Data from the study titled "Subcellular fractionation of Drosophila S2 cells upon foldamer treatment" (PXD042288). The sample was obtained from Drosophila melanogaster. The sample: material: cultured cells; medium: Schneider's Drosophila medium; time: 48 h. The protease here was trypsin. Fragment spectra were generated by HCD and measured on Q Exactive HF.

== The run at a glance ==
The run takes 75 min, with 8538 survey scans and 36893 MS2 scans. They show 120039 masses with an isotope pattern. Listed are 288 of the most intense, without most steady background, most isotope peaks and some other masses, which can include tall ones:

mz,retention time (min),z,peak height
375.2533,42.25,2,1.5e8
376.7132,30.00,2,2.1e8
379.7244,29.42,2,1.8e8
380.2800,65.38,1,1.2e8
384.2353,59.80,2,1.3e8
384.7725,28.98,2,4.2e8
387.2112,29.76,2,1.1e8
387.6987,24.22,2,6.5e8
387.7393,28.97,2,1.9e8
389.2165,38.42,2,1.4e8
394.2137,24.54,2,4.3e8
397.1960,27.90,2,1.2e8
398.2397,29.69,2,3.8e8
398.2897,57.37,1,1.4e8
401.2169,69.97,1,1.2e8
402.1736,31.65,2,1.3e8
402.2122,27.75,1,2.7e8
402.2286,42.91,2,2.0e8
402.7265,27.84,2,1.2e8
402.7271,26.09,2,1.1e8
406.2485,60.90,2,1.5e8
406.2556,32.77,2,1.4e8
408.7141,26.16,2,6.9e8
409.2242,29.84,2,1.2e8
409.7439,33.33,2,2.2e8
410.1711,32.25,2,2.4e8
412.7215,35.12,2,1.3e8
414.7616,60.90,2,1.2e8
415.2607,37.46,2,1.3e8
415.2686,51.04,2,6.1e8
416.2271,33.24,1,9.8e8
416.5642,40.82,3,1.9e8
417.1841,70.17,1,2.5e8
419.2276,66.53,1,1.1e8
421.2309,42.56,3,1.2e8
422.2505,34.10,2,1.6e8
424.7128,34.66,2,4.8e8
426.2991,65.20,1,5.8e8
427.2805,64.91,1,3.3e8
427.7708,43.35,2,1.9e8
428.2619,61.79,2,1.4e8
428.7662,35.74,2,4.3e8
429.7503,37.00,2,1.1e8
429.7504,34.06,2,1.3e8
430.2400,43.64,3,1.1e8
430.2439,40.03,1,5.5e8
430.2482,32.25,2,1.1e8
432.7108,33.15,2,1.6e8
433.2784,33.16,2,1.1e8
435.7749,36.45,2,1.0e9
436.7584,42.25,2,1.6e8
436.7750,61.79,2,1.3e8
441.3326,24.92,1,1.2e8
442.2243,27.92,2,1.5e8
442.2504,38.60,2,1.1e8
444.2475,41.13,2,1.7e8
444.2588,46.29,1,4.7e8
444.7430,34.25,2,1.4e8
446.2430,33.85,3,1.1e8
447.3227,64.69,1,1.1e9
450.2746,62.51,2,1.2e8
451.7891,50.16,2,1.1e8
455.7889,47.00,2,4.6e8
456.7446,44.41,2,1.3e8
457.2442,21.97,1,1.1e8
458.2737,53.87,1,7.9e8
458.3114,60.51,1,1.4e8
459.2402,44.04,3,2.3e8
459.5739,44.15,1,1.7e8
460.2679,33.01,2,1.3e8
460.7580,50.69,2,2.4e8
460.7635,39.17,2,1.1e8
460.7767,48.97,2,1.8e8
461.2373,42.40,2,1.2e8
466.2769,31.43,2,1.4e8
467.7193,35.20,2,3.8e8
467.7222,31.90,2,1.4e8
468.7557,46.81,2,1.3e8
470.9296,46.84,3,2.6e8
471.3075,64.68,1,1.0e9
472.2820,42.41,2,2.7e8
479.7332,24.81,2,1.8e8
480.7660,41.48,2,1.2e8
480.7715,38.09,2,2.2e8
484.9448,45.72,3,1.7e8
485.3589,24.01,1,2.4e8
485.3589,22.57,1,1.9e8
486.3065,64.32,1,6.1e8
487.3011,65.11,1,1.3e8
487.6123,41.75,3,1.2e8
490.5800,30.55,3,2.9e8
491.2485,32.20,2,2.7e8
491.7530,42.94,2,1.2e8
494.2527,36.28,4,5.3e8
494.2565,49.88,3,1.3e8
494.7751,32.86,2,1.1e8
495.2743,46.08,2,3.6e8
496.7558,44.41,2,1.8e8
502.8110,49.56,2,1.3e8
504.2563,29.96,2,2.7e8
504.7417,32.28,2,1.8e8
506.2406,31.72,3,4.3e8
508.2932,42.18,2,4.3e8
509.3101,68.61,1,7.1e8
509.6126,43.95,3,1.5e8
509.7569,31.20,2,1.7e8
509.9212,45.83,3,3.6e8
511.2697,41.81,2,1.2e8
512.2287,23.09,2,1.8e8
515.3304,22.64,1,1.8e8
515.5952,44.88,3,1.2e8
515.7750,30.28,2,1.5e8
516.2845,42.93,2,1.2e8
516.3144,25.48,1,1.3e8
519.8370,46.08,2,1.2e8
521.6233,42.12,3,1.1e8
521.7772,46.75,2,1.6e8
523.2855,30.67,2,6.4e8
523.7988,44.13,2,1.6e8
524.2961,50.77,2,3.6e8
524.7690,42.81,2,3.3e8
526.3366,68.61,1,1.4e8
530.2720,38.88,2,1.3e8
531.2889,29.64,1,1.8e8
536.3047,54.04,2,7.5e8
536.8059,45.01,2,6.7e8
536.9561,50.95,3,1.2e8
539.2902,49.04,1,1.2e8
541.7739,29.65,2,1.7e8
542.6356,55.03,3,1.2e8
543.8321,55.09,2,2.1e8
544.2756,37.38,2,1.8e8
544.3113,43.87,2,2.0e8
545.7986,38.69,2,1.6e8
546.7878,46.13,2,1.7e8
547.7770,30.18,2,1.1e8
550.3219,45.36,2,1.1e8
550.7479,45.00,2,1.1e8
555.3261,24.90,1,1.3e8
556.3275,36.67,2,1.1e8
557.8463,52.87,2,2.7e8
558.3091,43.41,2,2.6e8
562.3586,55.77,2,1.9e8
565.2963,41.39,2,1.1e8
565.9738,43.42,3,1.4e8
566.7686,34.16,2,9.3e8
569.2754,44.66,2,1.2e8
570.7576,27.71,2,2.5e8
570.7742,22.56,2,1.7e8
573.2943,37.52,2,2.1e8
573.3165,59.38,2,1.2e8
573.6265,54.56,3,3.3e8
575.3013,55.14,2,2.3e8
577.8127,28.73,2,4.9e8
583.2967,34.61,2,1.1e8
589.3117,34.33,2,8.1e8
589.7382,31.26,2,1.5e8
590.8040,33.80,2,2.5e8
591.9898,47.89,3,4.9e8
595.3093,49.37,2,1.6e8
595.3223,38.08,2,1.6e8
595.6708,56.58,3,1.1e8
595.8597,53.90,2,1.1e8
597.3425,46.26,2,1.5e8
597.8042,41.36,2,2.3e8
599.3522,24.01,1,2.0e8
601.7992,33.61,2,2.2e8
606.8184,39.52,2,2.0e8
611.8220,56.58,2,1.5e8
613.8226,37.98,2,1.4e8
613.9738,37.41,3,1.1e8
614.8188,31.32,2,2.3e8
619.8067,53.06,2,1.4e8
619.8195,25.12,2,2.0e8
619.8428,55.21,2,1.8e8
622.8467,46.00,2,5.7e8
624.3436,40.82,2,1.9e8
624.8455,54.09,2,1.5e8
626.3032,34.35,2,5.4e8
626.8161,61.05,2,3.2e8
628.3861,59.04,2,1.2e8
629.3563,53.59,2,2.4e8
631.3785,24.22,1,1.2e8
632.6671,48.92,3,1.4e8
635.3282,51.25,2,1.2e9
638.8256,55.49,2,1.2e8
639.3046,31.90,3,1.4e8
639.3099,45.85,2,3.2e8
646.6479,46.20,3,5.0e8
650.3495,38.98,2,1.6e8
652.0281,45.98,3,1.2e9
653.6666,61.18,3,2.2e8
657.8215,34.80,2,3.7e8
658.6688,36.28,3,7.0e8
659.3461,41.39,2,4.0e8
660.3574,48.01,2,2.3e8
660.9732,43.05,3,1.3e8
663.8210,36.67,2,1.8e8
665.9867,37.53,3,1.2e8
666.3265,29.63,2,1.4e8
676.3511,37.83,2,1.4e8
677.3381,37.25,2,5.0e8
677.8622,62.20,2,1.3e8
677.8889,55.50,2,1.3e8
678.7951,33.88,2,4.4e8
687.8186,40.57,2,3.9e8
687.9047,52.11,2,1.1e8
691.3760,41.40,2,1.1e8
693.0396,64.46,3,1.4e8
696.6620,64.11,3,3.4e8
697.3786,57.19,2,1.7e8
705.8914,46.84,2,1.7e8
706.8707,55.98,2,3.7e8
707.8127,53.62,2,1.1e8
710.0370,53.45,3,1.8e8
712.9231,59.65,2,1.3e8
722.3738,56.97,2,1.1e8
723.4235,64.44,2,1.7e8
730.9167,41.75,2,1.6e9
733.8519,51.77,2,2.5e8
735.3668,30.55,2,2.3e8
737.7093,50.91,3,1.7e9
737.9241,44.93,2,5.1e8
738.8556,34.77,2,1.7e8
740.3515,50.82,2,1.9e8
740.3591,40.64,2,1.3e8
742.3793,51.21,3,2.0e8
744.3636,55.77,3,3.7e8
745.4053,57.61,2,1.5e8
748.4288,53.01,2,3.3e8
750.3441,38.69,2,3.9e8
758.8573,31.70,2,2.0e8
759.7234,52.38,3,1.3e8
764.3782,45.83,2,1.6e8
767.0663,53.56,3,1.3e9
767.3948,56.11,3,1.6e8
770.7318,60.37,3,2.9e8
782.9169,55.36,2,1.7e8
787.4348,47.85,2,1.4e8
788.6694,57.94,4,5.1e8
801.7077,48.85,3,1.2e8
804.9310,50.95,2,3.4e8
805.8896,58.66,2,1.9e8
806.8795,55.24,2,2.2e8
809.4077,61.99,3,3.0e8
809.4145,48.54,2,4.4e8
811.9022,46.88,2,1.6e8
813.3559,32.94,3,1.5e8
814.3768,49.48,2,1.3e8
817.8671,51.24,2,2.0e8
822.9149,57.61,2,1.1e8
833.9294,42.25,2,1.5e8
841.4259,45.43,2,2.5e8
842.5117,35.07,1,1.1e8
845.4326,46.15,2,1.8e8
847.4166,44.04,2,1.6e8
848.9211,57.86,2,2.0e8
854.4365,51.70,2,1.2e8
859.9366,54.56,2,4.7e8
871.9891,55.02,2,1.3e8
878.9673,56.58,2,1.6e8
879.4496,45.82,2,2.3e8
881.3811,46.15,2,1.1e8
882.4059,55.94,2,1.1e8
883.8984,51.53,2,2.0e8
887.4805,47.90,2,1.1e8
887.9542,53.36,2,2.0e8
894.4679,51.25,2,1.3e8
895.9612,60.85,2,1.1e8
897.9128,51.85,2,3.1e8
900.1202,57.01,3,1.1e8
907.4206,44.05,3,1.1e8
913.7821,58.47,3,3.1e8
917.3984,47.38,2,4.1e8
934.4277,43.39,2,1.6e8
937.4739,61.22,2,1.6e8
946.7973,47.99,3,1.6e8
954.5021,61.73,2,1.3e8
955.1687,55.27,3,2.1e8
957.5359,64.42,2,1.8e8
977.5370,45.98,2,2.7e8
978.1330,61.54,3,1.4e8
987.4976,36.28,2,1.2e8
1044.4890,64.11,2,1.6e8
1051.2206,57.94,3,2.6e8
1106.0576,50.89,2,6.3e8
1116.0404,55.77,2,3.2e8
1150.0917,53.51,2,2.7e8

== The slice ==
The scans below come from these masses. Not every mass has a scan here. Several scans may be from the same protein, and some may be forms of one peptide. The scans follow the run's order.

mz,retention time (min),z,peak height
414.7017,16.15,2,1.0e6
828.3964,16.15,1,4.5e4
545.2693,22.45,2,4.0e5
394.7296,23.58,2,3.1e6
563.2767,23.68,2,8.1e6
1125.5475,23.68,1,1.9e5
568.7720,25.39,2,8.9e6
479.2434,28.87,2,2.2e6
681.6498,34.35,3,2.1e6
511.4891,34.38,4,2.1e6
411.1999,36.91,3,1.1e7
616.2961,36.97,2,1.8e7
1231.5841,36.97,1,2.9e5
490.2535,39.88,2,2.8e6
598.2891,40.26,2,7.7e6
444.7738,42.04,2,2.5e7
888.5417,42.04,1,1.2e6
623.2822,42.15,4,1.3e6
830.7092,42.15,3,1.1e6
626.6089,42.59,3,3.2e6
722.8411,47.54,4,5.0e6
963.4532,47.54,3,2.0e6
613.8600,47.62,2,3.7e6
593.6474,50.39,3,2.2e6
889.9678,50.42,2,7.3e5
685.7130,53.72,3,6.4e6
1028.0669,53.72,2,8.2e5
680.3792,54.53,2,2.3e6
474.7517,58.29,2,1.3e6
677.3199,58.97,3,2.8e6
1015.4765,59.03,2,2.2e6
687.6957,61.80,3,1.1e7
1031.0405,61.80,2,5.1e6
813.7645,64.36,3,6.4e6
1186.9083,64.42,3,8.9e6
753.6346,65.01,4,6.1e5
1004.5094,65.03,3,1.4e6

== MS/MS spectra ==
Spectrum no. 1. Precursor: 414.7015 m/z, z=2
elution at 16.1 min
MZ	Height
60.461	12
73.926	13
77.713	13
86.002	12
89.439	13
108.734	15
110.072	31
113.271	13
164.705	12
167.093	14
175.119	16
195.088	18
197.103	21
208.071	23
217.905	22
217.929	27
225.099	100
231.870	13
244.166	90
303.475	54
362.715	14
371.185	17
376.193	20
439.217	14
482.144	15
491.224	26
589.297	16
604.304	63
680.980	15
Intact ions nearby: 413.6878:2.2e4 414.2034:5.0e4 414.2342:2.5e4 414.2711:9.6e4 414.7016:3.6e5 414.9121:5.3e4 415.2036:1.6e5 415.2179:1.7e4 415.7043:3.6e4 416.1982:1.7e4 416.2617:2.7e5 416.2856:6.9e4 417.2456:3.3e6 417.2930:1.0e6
Match: SHLDNSR (confidence 99%)
From: 26S proteasome non-ATPase regulatory subunit 2 (Rpn1, Q9VW54)
Identified fragments: 225.099 (b2), 604.304 (y5), 110.072 (H immonium), 491.224 (y4), 197.103 (a2), 376.193 (y3), 371.185 (y6++), 175.119 (y1)

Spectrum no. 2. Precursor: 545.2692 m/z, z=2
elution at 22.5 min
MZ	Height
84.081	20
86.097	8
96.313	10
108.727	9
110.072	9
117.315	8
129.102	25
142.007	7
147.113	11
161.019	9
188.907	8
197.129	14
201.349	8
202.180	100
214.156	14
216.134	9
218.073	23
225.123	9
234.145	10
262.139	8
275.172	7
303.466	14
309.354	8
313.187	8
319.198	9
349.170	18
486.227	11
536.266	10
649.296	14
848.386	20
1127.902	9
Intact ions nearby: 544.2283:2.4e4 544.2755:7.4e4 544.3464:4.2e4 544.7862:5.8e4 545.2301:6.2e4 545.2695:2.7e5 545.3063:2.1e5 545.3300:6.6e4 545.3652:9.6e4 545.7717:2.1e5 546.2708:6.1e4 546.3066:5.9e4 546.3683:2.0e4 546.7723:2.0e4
Match: QLAQYHSKD (confidence 99%)
From: 26S proteasome non-ATPase regulatory subunit 2 (Rpn1, Q9VW54)
Identified fragments: 84.081 (K-NH3 immonium), 848.386 (y7), 349.170 (y3), 649.296 (y5), 214.156 (a2), 486.227 (y4), 536.266 (precursor-H2O++), 225.123 (b2-NH3), 110.072 (H immonium), 262.139 (y2), 86.097 (L/I immonium), 313.187 (b3)

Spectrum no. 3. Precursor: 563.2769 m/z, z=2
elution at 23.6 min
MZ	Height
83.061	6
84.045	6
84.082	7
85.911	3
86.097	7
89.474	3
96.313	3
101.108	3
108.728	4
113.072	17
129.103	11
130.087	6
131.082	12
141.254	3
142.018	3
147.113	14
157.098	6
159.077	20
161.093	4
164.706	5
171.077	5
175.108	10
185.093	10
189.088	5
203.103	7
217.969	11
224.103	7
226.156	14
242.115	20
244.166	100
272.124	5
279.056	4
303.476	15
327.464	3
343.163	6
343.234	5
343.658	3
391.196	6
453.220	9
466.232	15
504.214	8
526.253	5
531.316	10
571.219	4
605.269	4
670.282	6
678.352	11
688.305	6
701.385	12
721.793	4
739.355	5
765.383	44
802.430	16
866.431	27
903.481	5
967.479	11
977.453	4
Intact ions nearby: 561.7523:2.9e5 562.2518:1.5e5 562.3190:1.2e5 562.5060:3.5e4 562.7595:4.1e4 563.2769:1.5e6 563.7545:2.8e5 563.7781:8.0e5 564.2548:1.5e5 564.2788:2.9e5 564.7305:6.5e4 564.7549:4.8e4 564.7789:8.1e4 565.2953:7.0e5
Match: ASTTSM[Oxidation]TSVPK (confidence 99%)
From: 26S proteasome non-ATPase regulatory subunit 2 (Rpn1, Q9VW54)
Identified fragments: 244.166 (y2), 765.383 (y7), 866.431 (y8), 159.077 (b2), 242.115 (b3-H2O), 802.430 (y8-CH4SO), 226.156 (y2-H2O), 147.113 (y1), 701.385 (y7-CH4SO), 131.082 (a2), 129.103 (y1-H2O), 967.479 (y9), 678.352 (y6), 531.316 (y5), 175.108 (internal TT-CO), 185.093 (internal TT-H2O), 203.103 (internal TT), 84.082 (K-NH3 immonium), 130.087 (y1-NH3), 343.163 (b4-H2O), 189.088 (internal ST), 903.481 (y9-CH4SO), 171.077 (internal ST-H2O), 343.234 (y3), 161.093 (internal ST-CO), 101.108 (K immonium)

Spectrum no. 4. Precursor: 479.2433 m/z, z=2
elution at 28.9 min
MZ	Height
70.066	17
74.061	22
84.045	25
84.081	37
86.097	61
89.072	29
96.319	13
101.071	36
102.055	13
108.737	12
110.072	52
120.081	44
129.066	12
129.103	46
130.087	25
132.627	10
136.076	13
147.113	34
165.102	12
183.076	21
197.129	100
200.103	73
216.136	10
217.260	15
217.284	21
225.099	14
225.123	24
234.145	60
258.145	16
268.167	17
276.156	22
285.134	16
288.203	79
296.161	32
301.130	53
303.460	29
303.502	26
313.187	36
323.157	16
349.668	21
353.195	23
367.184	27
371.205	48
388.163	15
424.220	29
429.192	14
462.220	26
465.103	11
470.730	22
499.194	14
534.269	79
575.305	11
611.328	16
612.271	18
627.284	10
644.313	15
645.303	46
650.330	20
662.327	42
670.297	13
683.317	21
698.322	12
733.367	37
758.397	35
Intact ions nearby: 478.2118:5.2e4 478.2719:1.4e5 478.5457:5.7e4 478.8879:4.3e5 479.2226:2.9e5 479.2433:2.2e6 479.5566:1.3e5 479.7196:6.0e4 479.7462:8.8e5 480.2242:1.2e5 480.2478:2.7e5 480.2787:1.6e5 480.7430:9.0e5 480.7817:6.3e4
Match: [Gln->pyro-Glu]-QLAQYHSK (confidence 99%)
From: 26S proteasome non-ATPase regulatory subunit 2 (Rpn1, Q9VW54)
Identified fragments: 197.129 (a2), 534.269 (y4), 200.103 (internal AQ), 86.097 (L/I immonium), 234.145 (y2), 301.130 (internal YH), 110.072 (H immonium), 371.205 (y3), 645.303 (y5-NH3), 129.103 (y1-H2O), 662.327 (y5), 84.081 (K-NH3 immonium), 733.367 (y6), 313.187 (internal LAQ), 101.071 (Q immonium), 147.113 (y1), 296.161 (b3), 424.220 (b4), 367.184 (y6++), 130.087 (y1-NH3), 84.045 (a1), 225.123 (b2), 353.195 (y3-H2O), 470.730 (precursor-NH3++), 268.167 (a3), 323.157 (y5-NH3++), 644.313 (y5-H2O), 388.163 (internal YHS), 225.099 (internal HS), 429.192 (internal QYH), 136.076 (Y immonium), 216.136 (y2-H2O)

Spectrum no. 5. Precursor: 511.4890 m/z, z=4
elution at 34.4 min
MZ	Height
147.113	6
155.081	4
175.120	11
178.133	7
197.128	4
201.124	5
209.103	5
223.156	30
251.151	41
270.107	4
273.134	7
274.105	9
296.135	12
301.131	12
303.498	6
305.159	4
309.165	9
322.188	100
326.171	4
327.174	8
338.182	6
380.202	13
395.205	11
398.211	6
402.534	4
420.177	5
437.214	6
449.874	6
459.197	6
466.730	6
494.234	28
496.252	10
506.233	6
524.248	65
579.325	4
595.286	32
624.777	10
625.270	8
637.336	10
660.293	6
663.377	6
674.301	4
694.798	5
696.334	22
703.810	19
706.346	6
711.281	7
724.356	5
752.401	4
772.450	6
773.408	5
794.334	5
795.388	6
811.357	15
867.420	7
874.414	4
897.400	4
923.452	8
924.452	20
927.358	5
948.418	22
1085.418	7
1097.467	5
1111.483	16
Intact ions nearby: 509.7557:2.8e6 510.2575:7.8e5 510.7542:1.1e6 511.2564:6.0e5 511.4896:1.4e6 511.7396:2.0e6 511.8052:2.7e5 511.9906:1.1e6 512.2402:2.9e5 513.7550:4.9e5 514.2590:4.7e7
Match: HLSGEISAHYHDTTGDFR (confidence 99%)
From: 26S proteasome non-ATPase regulatory subunit 2 (Rpn1, Q9VW54)
Identified fragments: 322.188 (y2), 524.248 (b5), 251.151 (b2), 595.286 (y5), 223.156 (a2), 494.234 (y4), 948.418 (y8), 696.334 (y6), 703.810 (y12++), 1111.483 (y9), 811.357 (y7), 301.131 (internal HY), 296.135 (internal SAH), 395.205 (b4), 175.120 (y1), 624.777 (y10++), 637.336 (b6), 496.252 (a5), 274.105 (internal SGE), 273.134 (internal HY-CO), 437.214 (y3), 398.211 (b8++), 706.346 (b7-H2O), 449.874 (b12+++), 466.730 (b9++), 506.233 (b5-H2O), 660.293 (y11++), 338.182 (b3), 795.388 (b8), 459.197 (internal SAHY), 694.798 (y12-H2O++), 209.103 (internal AH), 724.356 (b7), 201.124 (internal LS), 794.334 (y7-NH3), 305.159 (y2-NH3), 674.301 (b12++)

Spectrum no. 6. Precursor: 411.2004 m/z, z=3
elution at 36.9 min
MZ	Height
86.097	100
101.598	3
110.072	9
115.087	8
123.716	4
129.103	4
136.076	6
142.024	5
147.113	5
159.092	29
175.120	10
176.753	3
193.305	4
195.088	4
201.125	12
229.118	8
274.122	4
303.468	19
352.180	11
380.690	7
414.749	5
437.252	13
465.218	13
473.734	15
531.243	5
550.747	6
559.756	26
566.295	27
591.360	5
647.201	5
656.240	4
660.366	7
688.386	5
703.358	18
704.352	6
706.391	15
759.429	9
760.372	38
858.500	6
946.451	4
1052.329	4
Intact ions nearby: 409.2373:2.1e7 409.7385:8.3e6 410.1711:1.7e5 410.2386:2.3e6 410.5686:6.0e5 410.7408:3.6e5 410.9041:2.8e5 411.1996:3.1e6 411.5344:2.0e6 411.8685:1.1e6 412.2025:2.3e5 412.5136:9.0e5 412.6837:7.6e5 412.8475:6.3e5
Match: IGDWGHEYVR (confidence 99%)
From: 26S proteasome non-ATPase regulatory subunit 2 (Rpn1, Q9VW54)
Identified fragments: 86.097 (L/I immonium), 760.372 (y6), 159.092 (W immonium), 566.295 (y4), 559.756 (y9++), 703.358 (y5), 473.734 (y7++), 465.218 (y7-NH3++), 437.252 (y3), 352.180 (y5++), 175.120 (y1), 110.072 (H immonium), 380.690 (y6++), 550.747 (y9-H2O++), 136.076 (Y immonium), 531.243 (y8++), 946.451 (y7), 195.088 (internal GH)

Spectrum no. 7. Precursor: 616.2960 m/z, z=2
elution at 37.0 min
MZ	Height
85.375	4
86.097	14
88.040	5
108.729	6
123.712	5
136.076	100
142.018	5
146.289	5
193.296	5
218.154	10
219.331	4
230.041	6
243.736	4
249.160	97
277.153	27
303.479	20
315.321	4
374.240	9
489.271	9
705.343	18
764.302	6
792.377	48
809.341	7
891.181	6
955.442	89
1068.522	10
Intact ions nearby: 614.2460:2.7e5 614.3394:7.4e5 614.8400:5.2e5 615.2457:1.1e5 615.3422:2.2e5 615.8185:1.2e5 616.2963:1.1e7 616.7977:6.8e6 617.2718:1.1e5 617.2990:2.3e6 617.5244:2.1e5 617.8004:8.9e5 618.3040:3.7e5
Match: YLYSTDDNIK (confidence 99%)
From: 26S proteasome non-ATPase regulatory subunit 2 (Rpn1, Q9VW54)
Identified fragments: 136.076 (Y immonium), 249.160 (a2), 955.442 (y8), 792.377 (y7), 277.153 (b2), 705.343 (y6), 86.097 (L/I immonium), 1068.522 (y9), 489.271 (y4), 374.240 (y3), 88.040 (D immonium)

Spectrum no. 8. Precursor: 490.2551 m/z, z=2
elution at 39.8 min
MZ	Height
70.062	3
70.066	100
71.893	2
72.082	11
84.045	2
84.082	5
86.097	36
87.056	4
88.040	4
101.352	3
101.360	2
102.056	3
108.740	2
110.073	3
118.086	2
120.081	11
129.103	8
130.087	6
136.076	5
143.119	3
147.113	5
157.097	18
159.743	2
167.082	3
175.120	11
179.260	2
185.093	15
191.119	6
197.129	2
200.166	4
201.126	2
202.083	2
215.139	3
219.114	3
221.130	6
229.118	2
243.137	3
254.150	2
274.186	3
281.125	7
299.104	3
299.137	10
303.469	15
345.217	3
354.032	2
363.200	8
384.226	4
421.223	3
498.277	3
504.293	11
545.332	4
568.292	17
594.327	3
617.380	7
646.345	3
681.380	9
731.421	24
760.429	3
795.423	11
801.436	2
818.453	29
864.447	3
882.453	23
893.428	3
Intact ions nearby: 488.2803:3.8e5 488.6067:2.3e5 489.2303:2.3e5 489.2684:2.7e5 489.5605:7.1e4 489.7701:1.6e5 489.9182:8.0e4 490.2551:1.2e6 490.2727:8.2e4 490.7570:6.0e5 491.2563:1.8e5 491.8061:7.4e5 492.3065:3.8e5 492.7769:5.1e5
Match: PSNLFM[Oxidation]VR (confidence 99%)
From: 26S proteasome non-ATPase regulatory subunit 2 (Rpn1, Q9VW54)
Identified fragments: 70.066 (P immonium), 86.097 (L/I immonium), 818.453 (y7-CH4SO), 731.421 (y6-CH4SO), 882.453 (y7), 157.097 (a2), 568.292 (y4), 185.093 (b2), 72.082 (V immonium), 504.293 (y4-CH4SO), 795.423 (y6), 120.081 (F immonium), 175.120 (y1), 299.137 (b3), 681.380 (y5), 281.125 (b3-H2O), 617.380 (y5-CH4SO), 87.056 (N immonium), 274.186 (y2), 421.223 (y3), 167.082 (b2-H2O), 864.447 (y7-H2O), 202.083 (internal SN)

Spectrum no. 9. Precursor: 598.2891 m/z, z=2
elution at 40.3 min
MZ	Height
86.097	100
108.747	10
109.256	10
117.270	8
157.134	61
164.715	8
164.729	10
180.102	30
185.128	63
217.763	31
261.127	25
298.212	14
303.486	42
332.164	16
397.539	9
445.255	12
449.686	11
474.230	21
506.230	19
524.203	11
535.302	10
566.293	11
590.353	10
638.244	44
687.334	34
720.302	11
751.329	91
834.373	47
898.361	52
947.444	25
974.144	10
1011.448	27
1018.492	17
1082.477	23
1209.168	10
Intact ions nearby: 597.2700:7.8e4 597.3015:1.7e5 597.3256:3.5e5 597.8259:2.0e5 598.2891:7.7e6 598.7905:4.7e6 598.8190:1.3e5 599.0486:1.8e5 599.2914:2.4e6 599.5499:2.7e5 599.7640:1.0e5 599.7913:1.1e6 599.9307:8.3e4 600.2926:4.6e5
Match: LALM[Oxidation]LNDM[Oxidation]DK (confidence 99%)
From: 26S proteasome non-ATPase regulatory subunit 2 (Rpn1, Q9VW54)
Identified fragments: 86.097 (L/I immonium), 751.329 (y6), 185.128 (b2), 157.134 (a2), 898.361 (y7), 638.244 (y5), 687.334 (y6-CH4SO), 1011.448 (y8), 947.444 (y8-CH4SO), 261.127 (internal LM[Oxidation]), 1082.477 (y9), 474.230 (y8-CH4SO++), 506.230 (y8++), 1018.492 (y9-CH4SO), 332.164 (internal ALM[Oxidation]), 298.212 (b3), 566.293 (precursor-CH4SO++), 449.686 (y7++), 524.203 (y4)

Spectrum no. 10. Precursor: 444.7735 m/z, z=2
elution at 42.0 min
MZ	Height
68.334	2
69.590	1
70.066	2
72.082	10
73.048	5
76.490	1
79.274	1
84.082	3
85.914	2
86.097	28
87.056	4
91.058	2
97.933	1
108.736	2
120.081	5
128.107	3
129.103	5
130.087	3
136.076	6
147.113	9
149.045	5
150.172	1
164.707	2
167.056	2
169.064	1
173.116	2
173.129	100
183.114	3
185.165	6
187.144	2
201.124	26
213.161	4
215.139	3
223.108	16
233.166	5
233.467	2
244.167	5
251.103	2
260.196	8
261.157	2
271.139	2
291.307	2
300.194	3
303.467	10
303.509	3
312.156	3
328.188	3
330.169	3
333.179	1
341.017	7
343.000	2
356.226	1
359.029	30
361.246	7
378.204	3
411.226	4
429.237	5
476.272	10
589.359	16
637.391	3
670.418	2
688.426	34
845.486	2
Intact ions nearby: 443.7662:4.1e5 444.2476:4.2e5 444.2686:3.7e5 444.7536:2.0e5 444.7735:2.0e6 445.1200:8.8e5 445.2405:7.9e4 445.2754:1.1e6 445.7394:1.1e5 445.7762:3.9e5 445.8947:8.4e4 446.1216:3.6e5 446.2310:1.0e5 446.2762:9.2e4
Match: SIVIDTLK (confidence 99%)
From: 26S proteasome non-ATPase regulatory subunit 2 (Rpn1, Q9VW54)
Identified fragments: 173.129 (a2), 688.426 (y6), 86.097 (L/I immonium), 201.124 (b2), 589.359 (y5), 476.272 (y4), 72.082 (V immonium), 147.113 (y1), 260.196 (y2), 361.246 (y3), 185.165 (internal IV-CO), 429.237 (internal VIDT), 129.103 (y1-H2O), 213.161 (internal IV), 130.087 (y1-NH3), 312.156 (internal IDT-H2O), 330.169 (internal IDT), 84.082 (K-NH3 immonium), 215.139 (internal TL), 183.114 (b2-H2O), 328.188 (internal VID), 300.194 (b3), 670.418 (y6-H2O), 187.144 (internal TL-CO)

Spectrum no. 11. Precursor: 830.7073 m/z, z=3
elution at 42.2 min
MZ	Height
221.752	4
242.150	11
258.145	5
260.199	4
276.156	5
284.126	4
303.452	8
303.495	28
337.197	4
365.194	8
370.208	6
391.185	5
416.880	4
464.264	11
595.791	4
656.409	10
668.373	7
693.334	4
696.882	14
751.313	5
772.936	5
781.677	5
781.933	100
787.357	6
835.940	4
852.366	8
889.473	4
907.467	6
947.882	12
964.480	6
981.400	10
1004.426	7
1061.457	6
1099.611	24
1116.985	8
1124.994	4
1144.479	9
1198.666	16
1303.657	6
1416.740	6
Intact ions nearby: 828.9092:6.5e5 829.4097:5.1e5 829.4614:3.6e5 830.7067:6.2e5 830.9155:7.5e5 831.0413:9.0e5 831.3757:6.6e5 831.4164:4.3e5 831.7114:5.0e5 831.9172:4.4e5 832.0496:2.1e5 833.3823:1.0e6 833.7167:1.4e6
Match: IQQLLHIC[+58.0055]SDHYETSSADDEK (confidence 90%)
From: 26S proteasome non-ATPase regulatory subunit 2 (Rpn1, Q9VW54)
Identified fragments: 947.882 (y16++), 242.150 (b2), 981.400 (y9), 1144.479 (y10), 852.366 (y8), 1004.426 (y17++), 370.208 (b3), 276.156 (y2), 751.313 (y7), 258.145 (y2-H2O), 391.185 (y3), 1124.994 (y19++)

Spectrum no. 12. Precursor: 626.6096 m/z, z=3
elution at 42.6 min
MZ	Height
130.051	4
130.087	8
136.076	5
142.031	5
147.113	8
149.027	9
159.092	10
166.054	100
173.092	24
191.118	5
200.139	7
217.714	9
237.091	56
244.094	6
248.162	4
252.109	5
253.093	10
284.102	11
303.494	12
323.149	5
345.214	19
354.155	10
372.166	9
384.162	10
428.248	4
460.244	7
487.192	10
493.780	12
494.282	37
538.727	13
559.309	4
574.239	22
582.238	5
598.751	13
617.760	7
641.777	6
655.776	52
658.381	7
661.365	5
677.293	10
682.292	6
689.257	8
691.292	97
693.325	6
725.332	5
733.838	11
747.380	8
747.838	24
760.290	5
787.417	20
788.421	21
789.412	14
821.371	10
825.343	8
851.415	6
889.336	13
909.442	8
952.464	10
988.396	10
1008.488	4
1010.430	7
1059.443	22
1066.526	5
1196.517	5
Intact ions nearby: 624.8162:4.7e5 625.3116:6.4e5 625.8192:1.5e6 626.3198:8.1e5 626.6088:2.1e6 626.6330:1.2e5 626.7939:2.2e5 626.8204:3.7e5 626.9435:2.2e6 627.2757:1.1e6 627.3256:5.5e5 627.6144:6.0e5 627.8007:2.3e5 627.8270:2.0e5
Match: FSHDSDAEVAHNAIFAM[Oxidation] (confidence 99%)
From: 26S proteasome non-ATPase regulatory subunit 2 (Rpn1, Q9VW54)
Identified fragments: 166.054 (y1), 691.292 (b13++), 237.091 (y2), 655.776 (b12++), 747.838 (b14++), 173.092 (y2-CH4SO), 1059.443 (b10), 889.336 (b8), 598.751 (b11++), 487.192 (b4), 821.371 (b15++), 354.155 (b3-H2O), 988.396 (b9), 253.093 (internal HD), 384.162 (y3), 372.166 (b3), 689.257 (b6), 682.292 (b13-H2O++), 323.149 (internal AHN), 252.109 (internal HN), 1196.517 (b11), 760.290 (b7)

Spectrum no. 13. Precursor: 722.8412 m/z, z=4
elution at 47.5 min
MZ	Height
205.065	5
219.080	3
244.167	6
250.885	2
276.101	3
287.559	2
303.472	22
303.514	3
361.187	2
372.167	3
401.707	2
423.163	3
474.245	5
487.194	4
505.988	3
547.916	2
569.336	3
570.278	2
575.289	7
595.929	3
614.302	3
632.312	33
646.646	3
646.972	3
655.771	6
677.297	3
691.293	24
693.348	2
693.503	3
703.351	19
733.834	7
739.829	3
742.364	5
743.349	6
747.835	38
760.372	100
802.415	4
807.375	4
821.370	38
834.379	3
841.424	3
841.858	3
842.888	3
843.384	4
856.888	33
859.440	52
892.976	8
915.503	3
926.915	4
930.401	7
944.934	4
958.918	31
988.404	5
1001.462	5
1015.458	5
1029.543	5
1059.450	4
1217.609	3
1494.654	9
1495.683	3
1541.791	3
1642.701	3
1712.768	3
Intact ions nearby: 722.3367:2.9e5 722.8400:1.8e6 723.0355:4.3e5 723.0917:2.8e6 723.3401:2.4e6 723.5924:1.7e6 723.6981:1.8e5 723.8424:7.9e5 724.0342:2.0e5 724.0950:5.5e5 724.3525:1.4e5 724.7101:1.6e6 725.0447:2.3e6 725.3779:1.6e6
Relative to scan 12, the neutral mass is about 1010.53 Da heavier. The peaks in common include that scan's b3, b4, b9, b10, b12++, b13++, b14++ and b15++.
Match: FSHDSDAEVAHNAIFAM[Oxidation]GLVGAGTNNAR (confidence 99%)
From: 26S proteasome non-ATPase regulatory subunit 2 (Rpn1, Q9VW54)
Identified fragments: 760.372 (y8), 859.440 (y9), 747.835 (b14++), 821.370 (b15++), 632.312 (y6), 856.888 (b16++), 958.918 (b18++), 691.293 (b13++), 703.351 (y7), 1494.654 (b14), 575.289 (y5), 930.401 (b17++), 655.771 (b12++), 743.349 (y8-NH3), 205.065 (internal M[Oxidation]G), 1015.458 (b19++), 474.245 (y4), 988.404 (b9), 1029.543 (y11), 742.364 (y8-H2O), 1059.450 (b10), 487.194 (b4), 841.424 (y9-H2O), 1712.768 (b16), 276.101 (internal AM[Oxidation]G), 614.302 (y6-H2O), 219.080 (internal AM[Oxidation]), 372.167 (b3), 547.916 (b15+++)

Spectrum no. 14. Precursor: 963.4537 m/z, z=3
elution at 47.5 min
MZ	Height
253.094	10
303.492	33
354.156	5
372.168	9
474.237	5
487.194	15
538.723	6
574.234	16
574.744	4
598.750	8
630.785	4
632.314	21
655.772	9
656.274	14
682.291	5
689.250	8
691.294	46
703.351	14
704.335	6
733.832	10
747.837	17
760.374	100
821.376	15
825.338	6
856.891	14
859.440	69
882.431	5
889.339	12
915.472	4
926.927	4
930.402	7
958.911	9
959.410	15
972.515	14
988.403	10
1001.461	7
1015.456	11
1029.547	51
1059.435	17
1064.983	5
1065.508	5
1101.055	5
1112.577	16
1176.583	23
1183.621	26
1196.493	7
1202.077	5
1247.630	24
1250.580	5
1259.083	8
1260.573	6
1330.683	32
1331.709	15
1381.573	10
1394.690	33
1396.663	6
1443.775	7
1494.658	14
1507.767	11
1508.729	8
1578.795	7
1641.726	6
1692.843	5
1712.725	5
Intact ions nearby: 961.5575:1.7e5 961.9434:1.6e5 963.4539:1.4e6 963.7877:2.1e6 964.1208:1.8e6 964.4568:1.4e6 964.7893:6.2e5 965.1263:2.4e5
Same neutral mass as scan 13, at another charge and at about the same time. Shared peaks include that scan's b18++, b19++, y4, y6, y7, y8, y9 and y11.
Match: FSHDSDAEVAHNAIFAM[Oxidation]GLVGAGTNNAR (confidence 99%)
From: 26S proteasome non-ATPase regulatory subunit 2 (Rpn1, Q9VW54)
Identified fragments: 760.374 (y8), 859.440 (y9), 1029.547 (y11), 691.294 (b13++), 1394.690 (y14), 1330.683 (y14-CH4SO), 1183.621 (y13-CH4SO), 1247.630 (y13), 1176.583 (y12), 632.314 (y6), 747.837 (b14++), 1059.435 (b10), 574.234 (b5), 1112.577 (y12-CH4SO), 821.376 (b15++), 959.410 (b18++ 13C), 487.194 (b4), 656.274 (b12++ 13C), 856.891 (b16++), 703.351 (y7), 972.515 (y10), 1494.658 (b14), 889.339 (b8), 1507.767 (y15), 1015.456 (b19++), 1381.573 (b13), 253.094 (internal HD), 988.403 (b9), 655.772 (b12++), 372.168 (b3), 958.911 (b18++), 598.750 (b11++), 689.250 (b6), 1259.083 (y25++), 1443.775 (y15-CH4SO), 1578.795 (y16), 930.402 (b17++), 1196.493 (b11), 1641.726 (b15), 1250.580 (y25-NH3++), 354.156 (b3-H2O), 1064.983 (b20++), 682.291 (b13-H2O++), 1692.843 (y17), 474.237 (y4), 915.472 (y18++)

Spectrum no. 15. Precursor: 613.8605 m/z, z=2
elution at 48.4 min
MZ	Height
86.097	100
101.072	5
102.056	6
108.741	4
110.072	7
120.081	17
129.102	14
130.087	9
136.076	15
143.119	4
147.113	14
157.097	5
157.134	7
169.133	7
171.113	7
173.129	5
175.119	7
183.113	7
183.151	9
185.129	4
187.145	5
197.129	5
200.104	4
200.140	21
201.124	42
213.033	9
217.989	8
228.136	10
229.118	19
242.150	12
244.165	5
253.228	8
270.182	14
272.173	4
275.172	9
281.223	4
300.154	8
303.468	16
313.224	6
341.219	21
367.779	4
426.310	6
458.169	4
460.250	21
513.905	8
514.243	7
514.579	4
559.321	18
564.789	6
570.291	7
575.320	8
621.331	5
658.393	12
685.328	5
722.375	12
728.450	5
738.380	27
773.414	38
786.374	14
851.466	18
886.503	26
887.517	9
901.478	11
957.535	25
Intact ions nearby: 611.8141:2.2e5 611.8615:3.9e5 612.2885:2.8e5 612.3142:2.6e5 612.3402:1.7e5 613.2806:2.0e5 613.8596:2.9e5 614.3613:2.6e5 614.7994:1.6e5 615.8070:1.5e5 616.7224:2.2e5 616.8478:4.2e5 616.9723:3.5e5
Match: VGIAIDVVGQAGK (confidence 99%)
From: 26S proteasome non-ATPase regulatory subunit 2 (Rpn1, Q9VW54)
Identified fragments: 86.097 (L/I immonium), 201.124 (internal ID-CO), 773.414 (y8), 886.503 (y9), 957.535 (y10), 460.250 (y5), 341.219 (b4), 229.118 (internal ID), 559.321 (y6), 270.182 (b3), 129.102 (a2), 147.113 (y1), 242.150 (internal GIA), 658.393 (y7), 275.172 (y3), 130.087 (y1-NH3), 300.154 (internal AID), 157.134 (internal IA-CO), 171.113 (internal GI), 313.224 (a4), 157.097 (b2), 101.072 (Q immonium), 185.129 (internal IA), 143.119 (internal GI-CO), 200.104 (internal QA)

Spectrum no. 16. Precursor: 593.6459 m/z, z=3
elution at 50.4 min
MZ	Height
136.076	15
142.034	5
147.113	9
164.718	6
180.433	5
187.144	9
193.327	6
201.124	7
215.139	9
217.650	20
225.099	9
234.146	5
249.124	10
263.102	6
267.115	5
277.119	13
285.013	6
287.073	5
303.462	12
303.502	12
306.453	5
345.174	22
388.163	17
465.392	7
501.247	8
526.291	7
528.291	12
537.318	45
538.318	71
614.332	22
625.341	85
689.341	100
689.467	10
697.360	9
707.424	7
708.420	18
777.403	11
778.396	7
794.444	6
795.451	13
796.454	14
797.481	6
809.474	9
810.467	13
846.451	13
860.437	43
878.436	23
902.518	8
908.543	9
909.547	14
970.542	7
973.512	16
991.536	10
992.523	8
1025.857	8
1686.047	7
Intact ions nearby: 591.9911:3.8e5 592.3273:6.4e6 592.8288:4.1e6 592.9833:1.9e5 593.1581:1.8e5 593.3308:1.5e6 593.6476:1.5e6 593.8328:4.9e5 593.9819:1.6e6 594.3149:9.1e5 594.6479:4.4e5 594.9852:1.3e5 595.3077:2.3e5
Match: SHYLLYTLVPAM[Oxidation]QAR (confidence 99%)
From: 26S proteasome non-ATPase regulatory subunit 2 (Rpn1, Q9VW54)
Identified fragments: 689.341 (y6), 625.341 (y6-CH4SO), 860.437 (b7-H2O), 878.436 (b7), 614.332 (b5), 345.174 (y6++), 388.163 (b3), 973.512 (b8-H2O), 136.076 (Y immonium), 846.451 (y14++), 528.291 (y5-CH4SO), 991.536 (b8), 225.099 (b2), 501.247 (b4)

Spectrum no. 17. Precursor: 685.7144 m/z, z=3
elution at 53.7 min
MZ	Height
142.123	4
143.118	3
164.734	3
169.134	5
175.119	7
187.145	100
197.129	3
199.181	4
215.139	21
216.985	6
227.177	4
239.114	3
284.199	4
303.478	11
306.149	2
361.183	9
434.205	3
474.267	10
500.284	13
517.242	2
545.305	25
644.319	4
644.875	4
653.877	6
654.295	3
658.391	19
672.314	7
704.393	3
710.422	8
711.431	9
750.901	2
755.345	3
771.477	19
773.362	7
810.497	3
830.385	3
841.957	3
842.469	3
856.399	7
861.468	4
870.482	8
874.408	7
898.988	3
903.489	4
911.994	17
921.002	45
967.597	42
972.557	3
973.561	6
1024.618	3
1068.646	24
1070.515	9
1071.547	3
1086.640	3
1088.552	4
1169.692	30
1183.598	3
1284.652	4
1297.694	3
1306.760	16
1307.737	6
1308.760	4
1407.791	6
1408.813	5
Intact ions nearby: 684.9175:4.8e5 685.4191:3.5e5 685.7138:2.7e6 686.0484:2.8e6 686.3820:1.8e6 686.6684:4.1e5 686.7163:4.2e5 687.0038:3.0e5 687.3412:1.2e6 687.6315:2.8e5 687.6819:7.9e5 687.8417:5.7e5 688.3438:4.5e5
Match: TITGFQTHTTPVLLAIGER (confidence 99%)
From: 26S proteasome non-ATPase regulatory subunit 2 (Rpn1, Q9VW54)
Identified fragments: 187.145 (a2), 921.002 (y17++), 967.597 (y9), 1169.692 (y11), 545.305 (y5), 1068.646 (y10), 215.139 (b2), 771.477 (y7), 658.391 (y6), 911.994 (y17-H2O++), 1306.760 (y12), 474.267 (y4), 361.183 (y3), 1070.515 (b10-H2O), 870.482 (y16++), 175.119 (y1), 653.877 (y12++), 1407.791 (y13), 227.177 (internal LL), 861.468 (y16-H2O++), 199.181 (internal LL-CO), 1088.552 (b10), 644.875 (y12-H2O++), 1284.652 (b12), 841.957 (y15++), 197.129 (b2-H2O), 239.114 (internal TH), 434.205 (internal TGFQ), 704.393 (y13++)
Looks chimeric with: AVIIYVPIPQQK, 2+, precursor 684.92. Ions: 284.199 (b3), 500.284 (y4), 710.422 (y6), 972.557 (y8)

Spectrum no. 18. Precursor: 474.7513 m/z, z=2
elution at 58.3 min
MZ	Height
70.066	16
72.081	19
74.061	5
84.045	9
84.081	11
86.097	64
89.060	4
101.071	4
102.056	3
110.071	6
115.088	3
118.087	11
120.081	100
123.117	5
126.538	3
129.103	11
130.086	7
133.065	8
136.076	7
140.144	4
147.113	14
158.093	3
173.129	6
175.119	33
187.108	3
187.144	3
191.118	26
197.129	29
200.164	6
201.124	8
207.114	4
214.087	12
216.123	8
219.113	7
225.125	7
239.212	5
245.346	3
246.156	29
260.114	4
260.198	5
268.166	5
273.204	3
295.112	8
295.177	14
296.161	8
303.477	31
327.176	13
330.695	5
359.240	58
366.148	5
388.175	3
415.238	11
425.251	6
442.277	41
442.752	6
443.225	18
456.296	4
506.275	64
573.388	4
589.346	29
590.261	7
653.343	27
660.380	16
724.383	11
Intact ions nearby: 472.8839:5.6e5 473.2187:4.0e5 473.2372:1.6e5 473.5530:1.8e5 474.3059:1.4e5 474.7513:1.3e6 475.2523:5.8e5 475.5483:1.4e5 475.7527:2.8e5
Match: [Gln->pyro-Glu]-QLAFM[Oxidation]LAR (confidence 99%)
From: 26S proteasome non-ATPase regulatory subunit 2 (Rpn1, Q9VW54)
Identified fragments: 120.081 (F immonium), 506.275 (y4), 86.097 (L/I immonium), 359.240 (y3), 442.277 (y4-CH4SO), 175.119 (y1), 246.156 (y2), 589.346 (y5-CH4SO), 197.129 (a2), 653.343 (y5), 191.118 (internal AF-CO), 443.225 (b4), 660.380 (y6-CH4SO), 295.177 (y5-CH4SO++), 327.176 (y5++), 724.383 (y6), 84.045 (a1), 296.161 (b3), 295.112 (internal FM[Oxidation]), 219.113 (internal AF), 225.125 (b2), 590.261 (b5), 442.752 (precursor-CH4SO++), 366.148 (internal AFM[Oxidation]), 268.166 (a3), 101.071 (Q immonium), 207.114 (b2-H2O), 158.093 (y1-NH3)

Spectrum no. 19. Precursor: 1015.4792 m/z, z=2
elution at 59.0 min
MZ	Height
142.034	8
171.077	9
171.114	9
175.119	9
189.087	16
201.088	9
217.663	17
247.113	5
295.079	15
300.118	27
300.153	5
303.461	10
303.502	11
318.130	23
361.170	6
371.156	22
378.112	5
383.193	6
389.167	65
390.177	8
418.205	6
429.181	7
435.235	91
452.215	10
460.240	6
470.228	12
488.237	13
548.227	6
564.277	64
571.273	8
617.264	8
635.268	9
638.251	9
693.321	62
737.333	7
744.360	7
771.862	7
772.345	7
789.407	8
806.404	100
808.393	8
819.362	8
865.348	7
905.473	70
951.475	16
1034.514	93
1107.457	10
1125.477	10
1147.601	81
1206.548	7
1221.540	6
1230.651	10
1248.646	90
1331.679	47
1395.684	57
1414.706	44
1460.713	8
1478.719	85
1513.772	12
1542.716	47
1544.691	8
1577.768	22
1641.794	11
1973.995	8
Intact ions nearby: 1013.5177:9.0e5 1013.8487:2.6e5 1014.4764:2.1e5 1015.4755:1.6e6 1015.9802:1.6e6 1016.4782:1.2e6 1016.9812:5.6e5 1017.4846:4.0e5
Match: STEAVM[Oxidation]M[Oxidation]TLEVLEEPYR (confidence 99%)
From: 26S proteasome non-ATPase regulatory subunit 2 (Rpn1, Q9VW54)
Identified fragments: 806.404 (y6), 1034.514 (y8), 435.235 (y3), 1248.646 (y10), 1478.719 (y12-CH4SO), 1147.601 (y9), 905.473 (y7), 389.167 (b4), 564.277 (y4), 693.321 (y5), 1395.684 (y11), 1331.679 (y11-CH4SO), 1542.716 (y12), 300.118 (b3-H2O), 318.130 (b3), 371.156 (b4-H2O), 189.087 (b2), 295.079 (internal M[Oxidation]M[Oxidation]), 488.237 (b5), 470.228 (b5-H2O), 1641.794 (y13), 1125.477 (b10), 171.114 (internal AV), 175.119 (y1), 201.088 (internal EA), 635.268 (b6), 171.077 (b2-H2O), 571.273 (b6-CH4SO), 617.264 (b6-H2O), 1206.548 (b11-H2O), 865.348 (b8-H2O), 771.862 (y12++), 418.205 (y3-NH3), 460.240 (a5), 361.170 (a4), 300.153 (internal EAV), 247.113 (internal VM[Oxidation])

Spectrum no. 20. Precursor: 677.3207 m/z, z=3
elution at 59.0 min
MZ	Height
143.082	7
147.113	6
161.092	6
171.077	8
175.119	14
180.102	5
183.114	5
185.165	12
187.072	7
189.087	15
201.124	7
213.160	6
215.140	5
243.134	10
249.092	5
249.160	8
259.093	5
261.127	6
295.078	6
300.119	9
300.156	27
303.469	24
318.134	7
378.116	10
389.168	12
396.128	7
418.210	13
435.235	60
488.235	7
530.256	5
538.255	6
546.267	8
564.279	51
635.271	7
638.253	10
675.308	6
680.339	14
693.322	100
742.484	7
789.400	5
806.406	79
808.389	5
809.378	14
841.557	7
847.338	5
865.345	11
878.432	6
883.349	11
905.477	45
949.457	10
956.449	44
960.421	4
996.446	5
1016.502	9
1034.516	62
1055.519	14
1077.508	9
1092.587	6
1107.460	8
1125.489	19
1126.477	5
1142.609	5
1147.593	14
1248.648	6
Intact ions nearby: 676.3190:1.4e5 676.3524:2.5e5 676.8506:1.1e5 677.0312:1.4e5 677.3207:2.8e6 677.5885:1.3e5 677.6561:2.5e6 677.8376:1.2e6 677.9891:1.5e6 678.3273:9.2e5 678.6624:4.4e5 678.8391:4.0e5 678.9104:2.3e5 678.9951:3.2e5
Same neutral mass as scan 19, in a different charge state and at about the same time. Shared peaks include scan 19's y3, y4, y5, y6, y7, y8, y9 and y10.
Match: STEAVM[Oxidation]M[Oxidation]TLEVLEEPYR (confidence 99%)
From: 26S proteasome non-ATPase regulatory subunit 2 (Rpn1, Q9VW54)
Identified fragments: 693.322 (y5), 806.406 (y6), 1034.516 (y8), 435.235 (y3), 564.279 (y4), 905.477 (y7), 1125.489 (b10), 189.087 (b2), 175.119 (y1), 1147.593 (y9), 418.210 (y3-NH3), 389.168 (b4), 185.165 (internal VL-CO), 865.345 (b8-H2O), 883.349 (b8), 378.116 (internal M[Oxidation]M[Oxidation]T-H2O), 243.134 (internal LE), 300.119 (b3-H2O), 1016.502 (y8-H2O), 171.077 (b2-H2O), 546.267 (y4-H2O), 635.271 (b6), 488.235 (b5), 396.128 (internal M[Oxidation]M[Oxidation]T), 318.134 (b3), 295.078 (internal M[Oxidation]M[Oxidation]), 213.160 (internal VL), 161.092 (a2), 1248.648 (y10), 675.308 (y5-H2O), 996.446 (b9), 215.140 (internal TL), 259.093 (internal EE), 249.092 (internal M[Oxidation]T)
Looks chimeric with: DALVFEAASEFR, 2+, precursor 677.84. Ions: 187.072 (b2), 300.156 (b3), 680.339 (y6), 809.378 (y7), 956.449 (y8), 1055.519 (y9)

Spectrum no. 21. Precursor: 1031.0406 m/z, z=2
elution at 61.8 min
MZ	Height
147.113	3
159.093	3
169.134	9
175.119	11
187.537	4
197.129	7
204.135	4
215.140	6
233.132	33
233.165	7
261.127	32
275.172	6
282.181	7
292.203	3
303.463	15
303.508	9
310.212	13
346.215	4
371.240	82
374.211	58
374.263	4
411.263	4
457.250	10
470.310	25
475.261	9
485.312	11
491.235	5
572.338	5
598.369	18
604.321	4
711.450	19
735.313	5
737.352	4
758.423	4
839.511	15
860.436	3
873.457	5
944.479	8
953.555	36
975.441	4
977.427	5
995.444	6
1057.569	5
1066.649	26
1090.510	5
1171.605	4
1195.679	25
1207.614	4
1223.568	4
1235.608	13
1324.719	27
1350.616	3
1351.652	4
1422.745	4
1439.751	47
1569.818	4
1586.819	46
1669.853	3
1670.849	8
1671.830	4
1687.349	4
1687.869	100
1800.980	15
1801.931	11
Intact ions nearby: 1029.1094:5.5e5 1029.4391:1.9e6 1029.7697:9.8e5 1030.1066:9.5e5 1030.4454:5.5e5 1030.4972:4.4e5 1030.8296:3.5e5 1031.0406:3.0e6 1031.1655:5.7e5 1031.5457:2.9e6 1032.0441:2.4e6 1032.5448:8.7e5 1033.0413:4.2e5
Match: M[Oxidation]LITFDEELNQLQVPVR (confidence 99%)
From: 26S proteasome non-ATPase regulatory subunit 2 (Rpn1, Q9VW54)
Identified fragments: 1687.869 (y14), 371.240 (y3), 374.211 (b3), 1439.751 (y12), 1586.819 (y13), 953.555 (y8), 233.132 (a2), 261.127 (b2), 1324.719 (y11), 1066.649 (y9), 1195.679 (y10), 470.310 (y4), 711.450 (y6), 598.369 (y5), 839.511 (y7), 310.212 (b3-CH4SO), 175.119 (y1), 457.250 (b4-H2O), 475.261 (b4), 1670.849 (y14-NH3), 197.129 (b2-CH4SO), 995.444 (b8), 215.140 (internal IT), 977.427 (b8-H2O), 1090.510 (b9-H2O), 411.263 (b4-CH4SO), 604.321 (b5-H2O), 737.352 (b6), 346.215 (a3), 1350.616 (b11), 1669.853 (y14-H2O)

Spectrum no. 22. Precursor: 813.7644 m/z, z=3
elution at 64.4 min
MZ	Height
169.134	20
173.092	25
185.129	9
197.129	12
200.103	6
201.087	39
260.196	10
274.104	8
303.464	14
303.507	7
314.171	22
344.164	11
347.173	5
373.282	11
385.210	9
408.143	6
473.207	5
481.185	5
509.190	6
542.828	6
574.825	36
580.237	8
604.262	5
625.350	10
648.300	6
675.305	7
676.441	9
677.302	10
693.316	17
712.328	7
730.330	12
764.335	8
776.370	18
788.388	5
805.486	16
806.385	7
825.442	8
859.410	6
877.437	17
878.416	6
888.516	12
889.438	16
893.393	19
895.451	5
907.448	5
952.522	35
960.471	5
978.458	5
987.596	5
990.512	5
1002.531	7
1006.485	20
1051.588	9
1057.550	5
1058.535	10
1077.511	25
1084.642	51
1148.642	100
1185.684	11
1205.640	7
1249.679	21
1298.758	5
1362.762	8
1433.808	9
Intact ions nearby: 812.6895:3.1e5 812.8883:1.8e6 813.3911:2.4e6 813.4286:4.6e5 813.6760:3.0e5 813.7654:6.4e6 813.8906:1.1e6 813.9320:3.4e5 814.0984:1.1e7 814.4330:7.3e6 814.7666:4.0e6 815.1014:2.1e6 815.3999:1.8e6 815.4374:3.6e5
Match: AELATDEYLALTPVM[Oxidation]EGFVILK (confidence 99%)
From: 26S proteasome non-ATPase regulatory subunit 2 (Rpn1, Q9VW54)
Identified fragments: 1148.642 (y10), 1084.642 (y10-CH4SO), 201.087 (b2), 574.825 (y10++), 952.522 (y8), 1077.511 (b10), 173.092 (a2), 314.171 (b3), 1249.679 (y11), 1006.485 (b9), 169.134 (internal PV-CO), 893.393 (b8), 805.486 (y7), 888.516 (y8-CH4SO), 730.330 (b7), 197.129 (internal PV), 344.164 (internal PVM[Oxidation]), 1185.684 (y11-CH4SO), 373.282 (y3), 625.350 (y11++), 677.302 (internal PVM[Oxidation]EGF), 260.196 (y2), 676.441 (y6), 1433.808 (y13), 1051.588 (y9), 185.129 (internal LA), 385.210 (b4), 1362.762 (y12), 408.143 (internal DEY), 509.190 (internal TDEY), 542.828 (y10-CH4SO++), 473.207 (internal PVM[Oxidation]E), 987.596 (y9-CH4SO)

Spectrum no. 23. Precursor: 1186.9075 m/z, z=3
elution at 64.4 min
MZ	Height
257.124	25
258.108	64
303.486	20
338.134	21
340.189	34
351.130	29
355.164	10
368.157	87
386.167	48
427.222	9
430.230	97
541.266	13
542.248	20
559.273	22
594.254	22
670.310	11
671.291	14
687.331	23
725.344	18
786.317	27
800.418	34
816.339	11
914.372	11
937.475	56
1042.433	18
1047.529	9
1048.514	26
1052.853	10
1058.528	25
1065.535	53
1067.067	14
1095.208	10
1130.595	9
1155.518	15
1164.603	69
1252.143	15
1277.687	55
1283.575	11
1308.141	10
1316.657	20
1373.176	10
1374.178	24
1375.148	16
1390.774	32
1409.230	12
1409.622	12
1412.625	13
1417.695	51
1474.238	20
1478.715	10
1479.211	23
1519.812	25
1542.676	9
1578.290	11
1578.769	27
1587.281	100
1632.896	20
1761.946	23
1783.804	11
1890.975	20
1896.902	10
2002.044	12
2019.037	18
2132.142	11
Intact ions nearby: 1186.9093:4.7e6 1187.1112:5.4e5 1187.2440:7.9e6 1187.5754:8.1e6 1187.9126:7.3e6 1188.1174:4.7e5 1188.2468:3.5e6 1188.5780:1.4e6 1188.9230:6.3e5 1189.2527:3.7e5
Match: EQQPELSDEDQQLQEELELLVQHLQEPDAK (confidence 99%)
From: 26S proteasome non-ATPase regulatory subunit 2 (Rpn1, Q9VW54)
Identified fragments: 1587.281 (y27++), 430.230 (y4), 368.157 (b3-H2O), 1164.603 (y10), 258.108 (b2), 937.475 (y8), 1277.687 (y11), 1065.535 (y9), 1417.695 (y24++), 386.167 (b3), 340.189 (internal PEL), 800.418 (y7), 1390.774 (y12), 1578.769 (y27-NH3++), 1048.514 (y9-NH3), 1058.528 (y27+++), 1519.812 (y13), 257.124 (internal QQ), 1374.178 (y23++), 687.331 (y6), 1761.946 (y15), 559.273 (y5), 594.254 (b5-H2O), 1632.896 (y14), 1316.657 (y22++), 1890.975 (y16), 542.248 (y5-NH3), 1474.238 (y25++), 2019.037 (y17), 725.344 (b6), 1252.143 (y21++), 671.291 (internal PELSDE), 541.266 (y5-H2O), 670.310 (y6-NH3), 2132.142 (y18), 1578.290 (y27-H2O++), 1308.141 (y22-NH3++), 355.164 (internal QPE), 427.222 (internal PELS), 1130.595 (y19++), 1047.529 (y9-H2O)

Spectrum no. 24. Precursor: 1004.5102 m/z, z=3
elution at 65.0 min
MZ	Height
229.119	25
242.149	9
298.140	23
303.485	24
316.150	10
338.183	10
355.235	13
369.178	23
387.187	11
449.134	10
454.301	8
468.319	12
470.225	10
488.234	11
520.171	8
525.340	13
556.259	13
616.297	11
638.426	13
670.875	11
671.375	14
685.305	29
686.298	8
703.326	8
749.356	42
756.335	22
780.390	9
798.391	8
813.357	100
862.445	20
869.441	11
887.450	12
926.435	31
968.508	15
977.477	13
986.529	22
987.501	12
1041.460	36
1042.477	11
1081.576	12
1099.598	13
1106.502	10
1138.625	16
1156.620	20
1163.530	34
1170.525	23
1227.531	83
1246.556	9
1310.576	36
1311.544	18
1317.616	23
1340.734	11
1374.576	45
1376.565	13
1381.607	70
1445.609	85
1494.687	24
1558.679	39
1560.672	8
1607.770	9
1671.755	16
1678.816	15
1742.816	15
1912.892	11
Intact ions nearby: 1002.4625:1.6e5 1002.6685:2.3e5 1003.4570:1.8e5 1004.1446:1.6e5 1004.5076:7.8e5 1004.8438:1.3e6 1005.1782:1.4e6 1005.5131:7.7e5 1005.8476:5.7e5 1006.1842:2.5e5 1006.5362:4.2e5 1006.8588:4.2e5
Match: DLSATQSIAVLGIALIAM[Oxidation]GEDIGAEM[Oxidation]AYR (confidence 99%)
From: 26S proteasome non-ATPase regulatory subunit 2 (Rpn1, Q9VW54)
Identified fragments: 813.357 (y7), 1445.609 (y13), 1227.531 (y11), 1381.607 (y13-CH4SO), 1374.576 (y12), 749.356 (y7-CH4SO), 1558.679 (y14), 1041.460 (y9), 1310.576 (y12-CH4SO), 1163.530 (y11-CH4SO), 926.435 (y8), 685.305 (y5), 229.119 (b2), 1494.687 (y14-CH4SO), 1170.525 (y10), 369.178 (b4-H2O), 298.140 (b3-H2O), 756.335 (y6), 986.529 (b10), 1156.620 (b12), 862.445 (y8-CH4SO), 1671.755 (y15), 1138.625 (b12-H2O), 968.508 (b10-H2O), 1742.816 (y16), 1678.816 (y16-CH4SO), 556.259 (y4), 1099.598 (b11), 355.235 (internal LGIA), 887.450 (b9), 1081.576 (b11-H2O), 387.187 (b4), 869.441 (b9-H2O), 616.297 (b6), 488.234 (b5), 1912.892 (y18), 1340.734 (b14), 470.225 (b5-H2O), 316.150 (b3), 449.134 (internal M[Oxidation]GED), 338.183 (y2), 242.149 (internal GIA), 1607.770 (y15-CH4SO), 798.391 (b8-H2O), 703.326 (b7), 686.298 (b7-NH3)

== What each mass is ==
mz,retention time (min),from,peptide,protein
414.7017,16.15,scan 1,SHLDNSR,Rpn1
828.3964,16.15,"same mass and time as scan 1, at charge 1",SHLDNSR,Rpn1
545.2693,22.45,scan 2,QLAQYHSKD,Rpn1
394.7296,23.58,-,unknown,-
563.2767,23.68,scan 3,ASTTSM[Oxidation]TSVPK,Rpn1
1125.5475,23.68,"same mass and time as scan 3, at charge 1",ASTTSM[Oxidation]TSVPK,Rpn1
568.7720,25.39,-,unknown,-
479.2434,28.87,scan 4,[Gln->pyro-Glu]-QLAQYHSK,Rpn1
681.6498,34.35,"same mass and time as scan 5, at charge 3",HLSGEISAHYHDTTGDFR,Rpn1
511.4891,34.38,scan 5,HLSGEISAHYHDTTGDFR,Rpn1
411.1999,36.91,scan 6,IGDWGHEYVR,Rpn1
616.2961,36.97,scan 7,YLYSTDDNIK,Rpn1
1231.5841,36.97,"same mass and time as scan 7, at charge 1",YLYSTDDNIK,Rpn1
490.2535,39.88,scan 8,PSNLFM[Oxidation]VR,Rpn1
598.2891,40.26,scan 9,LALM[Oxidation]LNDM[Oxidation]DK,Rpn1
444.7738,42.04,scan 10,SIVIDTLK,Rpn1
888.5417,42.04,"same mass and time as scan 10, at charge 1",SIVIDTLK,Rpn1
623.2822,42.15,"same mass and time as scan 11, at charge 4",IQQLLHIC[+58.0055]SDHYETSSADDEK,Rpn1
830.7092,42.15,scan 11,IQQLLHIC[+58.0055]SDHYETSSADDEK,Rpn1
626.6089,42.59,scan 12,FSHDSDAEVAHNAIFAM[Oxidation],Rpn1
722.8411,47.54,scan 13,FSHDSDAEVAHNAIFAM[Oxidation]GLVGAGTNNAR,Rpn1
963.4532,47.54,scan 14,FSHDSDAEVAHNAIFAM[Oxidation]GLVGAGTNNAR,Rpn1
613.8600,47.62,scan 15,VGIAIDVVGQAGK,Rpn1
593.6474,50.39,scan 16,SHYLLYTLVPAM[Oxidation]QAR,Rpn1
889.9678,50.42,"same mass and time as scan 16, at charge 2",SHYLLYTLVPAM[Oxidation]QAR,Rpn1
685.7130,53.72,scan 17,TITGFQTHTTPVLLAIGER,Rpn1
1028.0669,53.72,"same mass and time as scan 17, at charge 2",TITGFQTHTTPVLLAIGER,Rpn1
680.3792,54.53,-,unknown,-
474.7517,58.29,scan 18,[Gln->pyro-Glu]-QLAFM[Oxidation]LAR,Rpn1
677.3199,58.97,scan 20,STEAVM[Oxidation]M[Oxidation]TLEVLEEPYR,Rpn1
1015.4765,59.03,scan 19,STEAVM[Oxidation]M[Oxidation]TLEVLEEPYR,Rpn1
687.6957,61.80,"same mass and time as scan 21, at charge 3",M[Oxidation]LITFDEELNQLQVPVR,Rpn1
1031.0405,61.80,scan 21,M[Oxidation]LITFDEELNQLQVPVR,Rpn1
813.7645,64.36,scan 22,AELATDEYLALTPVM[Oxidation]EGFVILK,Rpn1
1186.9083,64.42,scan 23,EQQPELSDEDQQLQEELELLVQHLQEPDAK,Rpn1
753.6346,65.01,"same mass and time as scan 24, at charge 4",DLSATQSIAVLGIALIAM[Oxidation]GEDIGAEM[Oxidation]AYR,Rpn1
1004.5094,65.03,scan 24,DLSATQSIAVLGIALIAM[Oxidation]GEDIGAEM[Oxidation]AYR,Rpn1

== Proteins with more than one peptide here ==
- Scans 1, 2, 3, 4, 5, 6, 7, 8, 9, 10, 11, 12, 13, 14, 15, 16, 17, 18, 19, 20, 21, 22, 23 and 24: 22 peptides of 26S proteasome non-ATPase regulatory subunit 2 (Rpn1, Q9VW54). These scans cover residues 38-67, 82-92, 150-177, 264-273, 289-296, 347-353, 428-437, 491-498, 573-589, 610-630, 656-684, 724-751, 758-774, 825-869 and 872-912 of its 919 residues.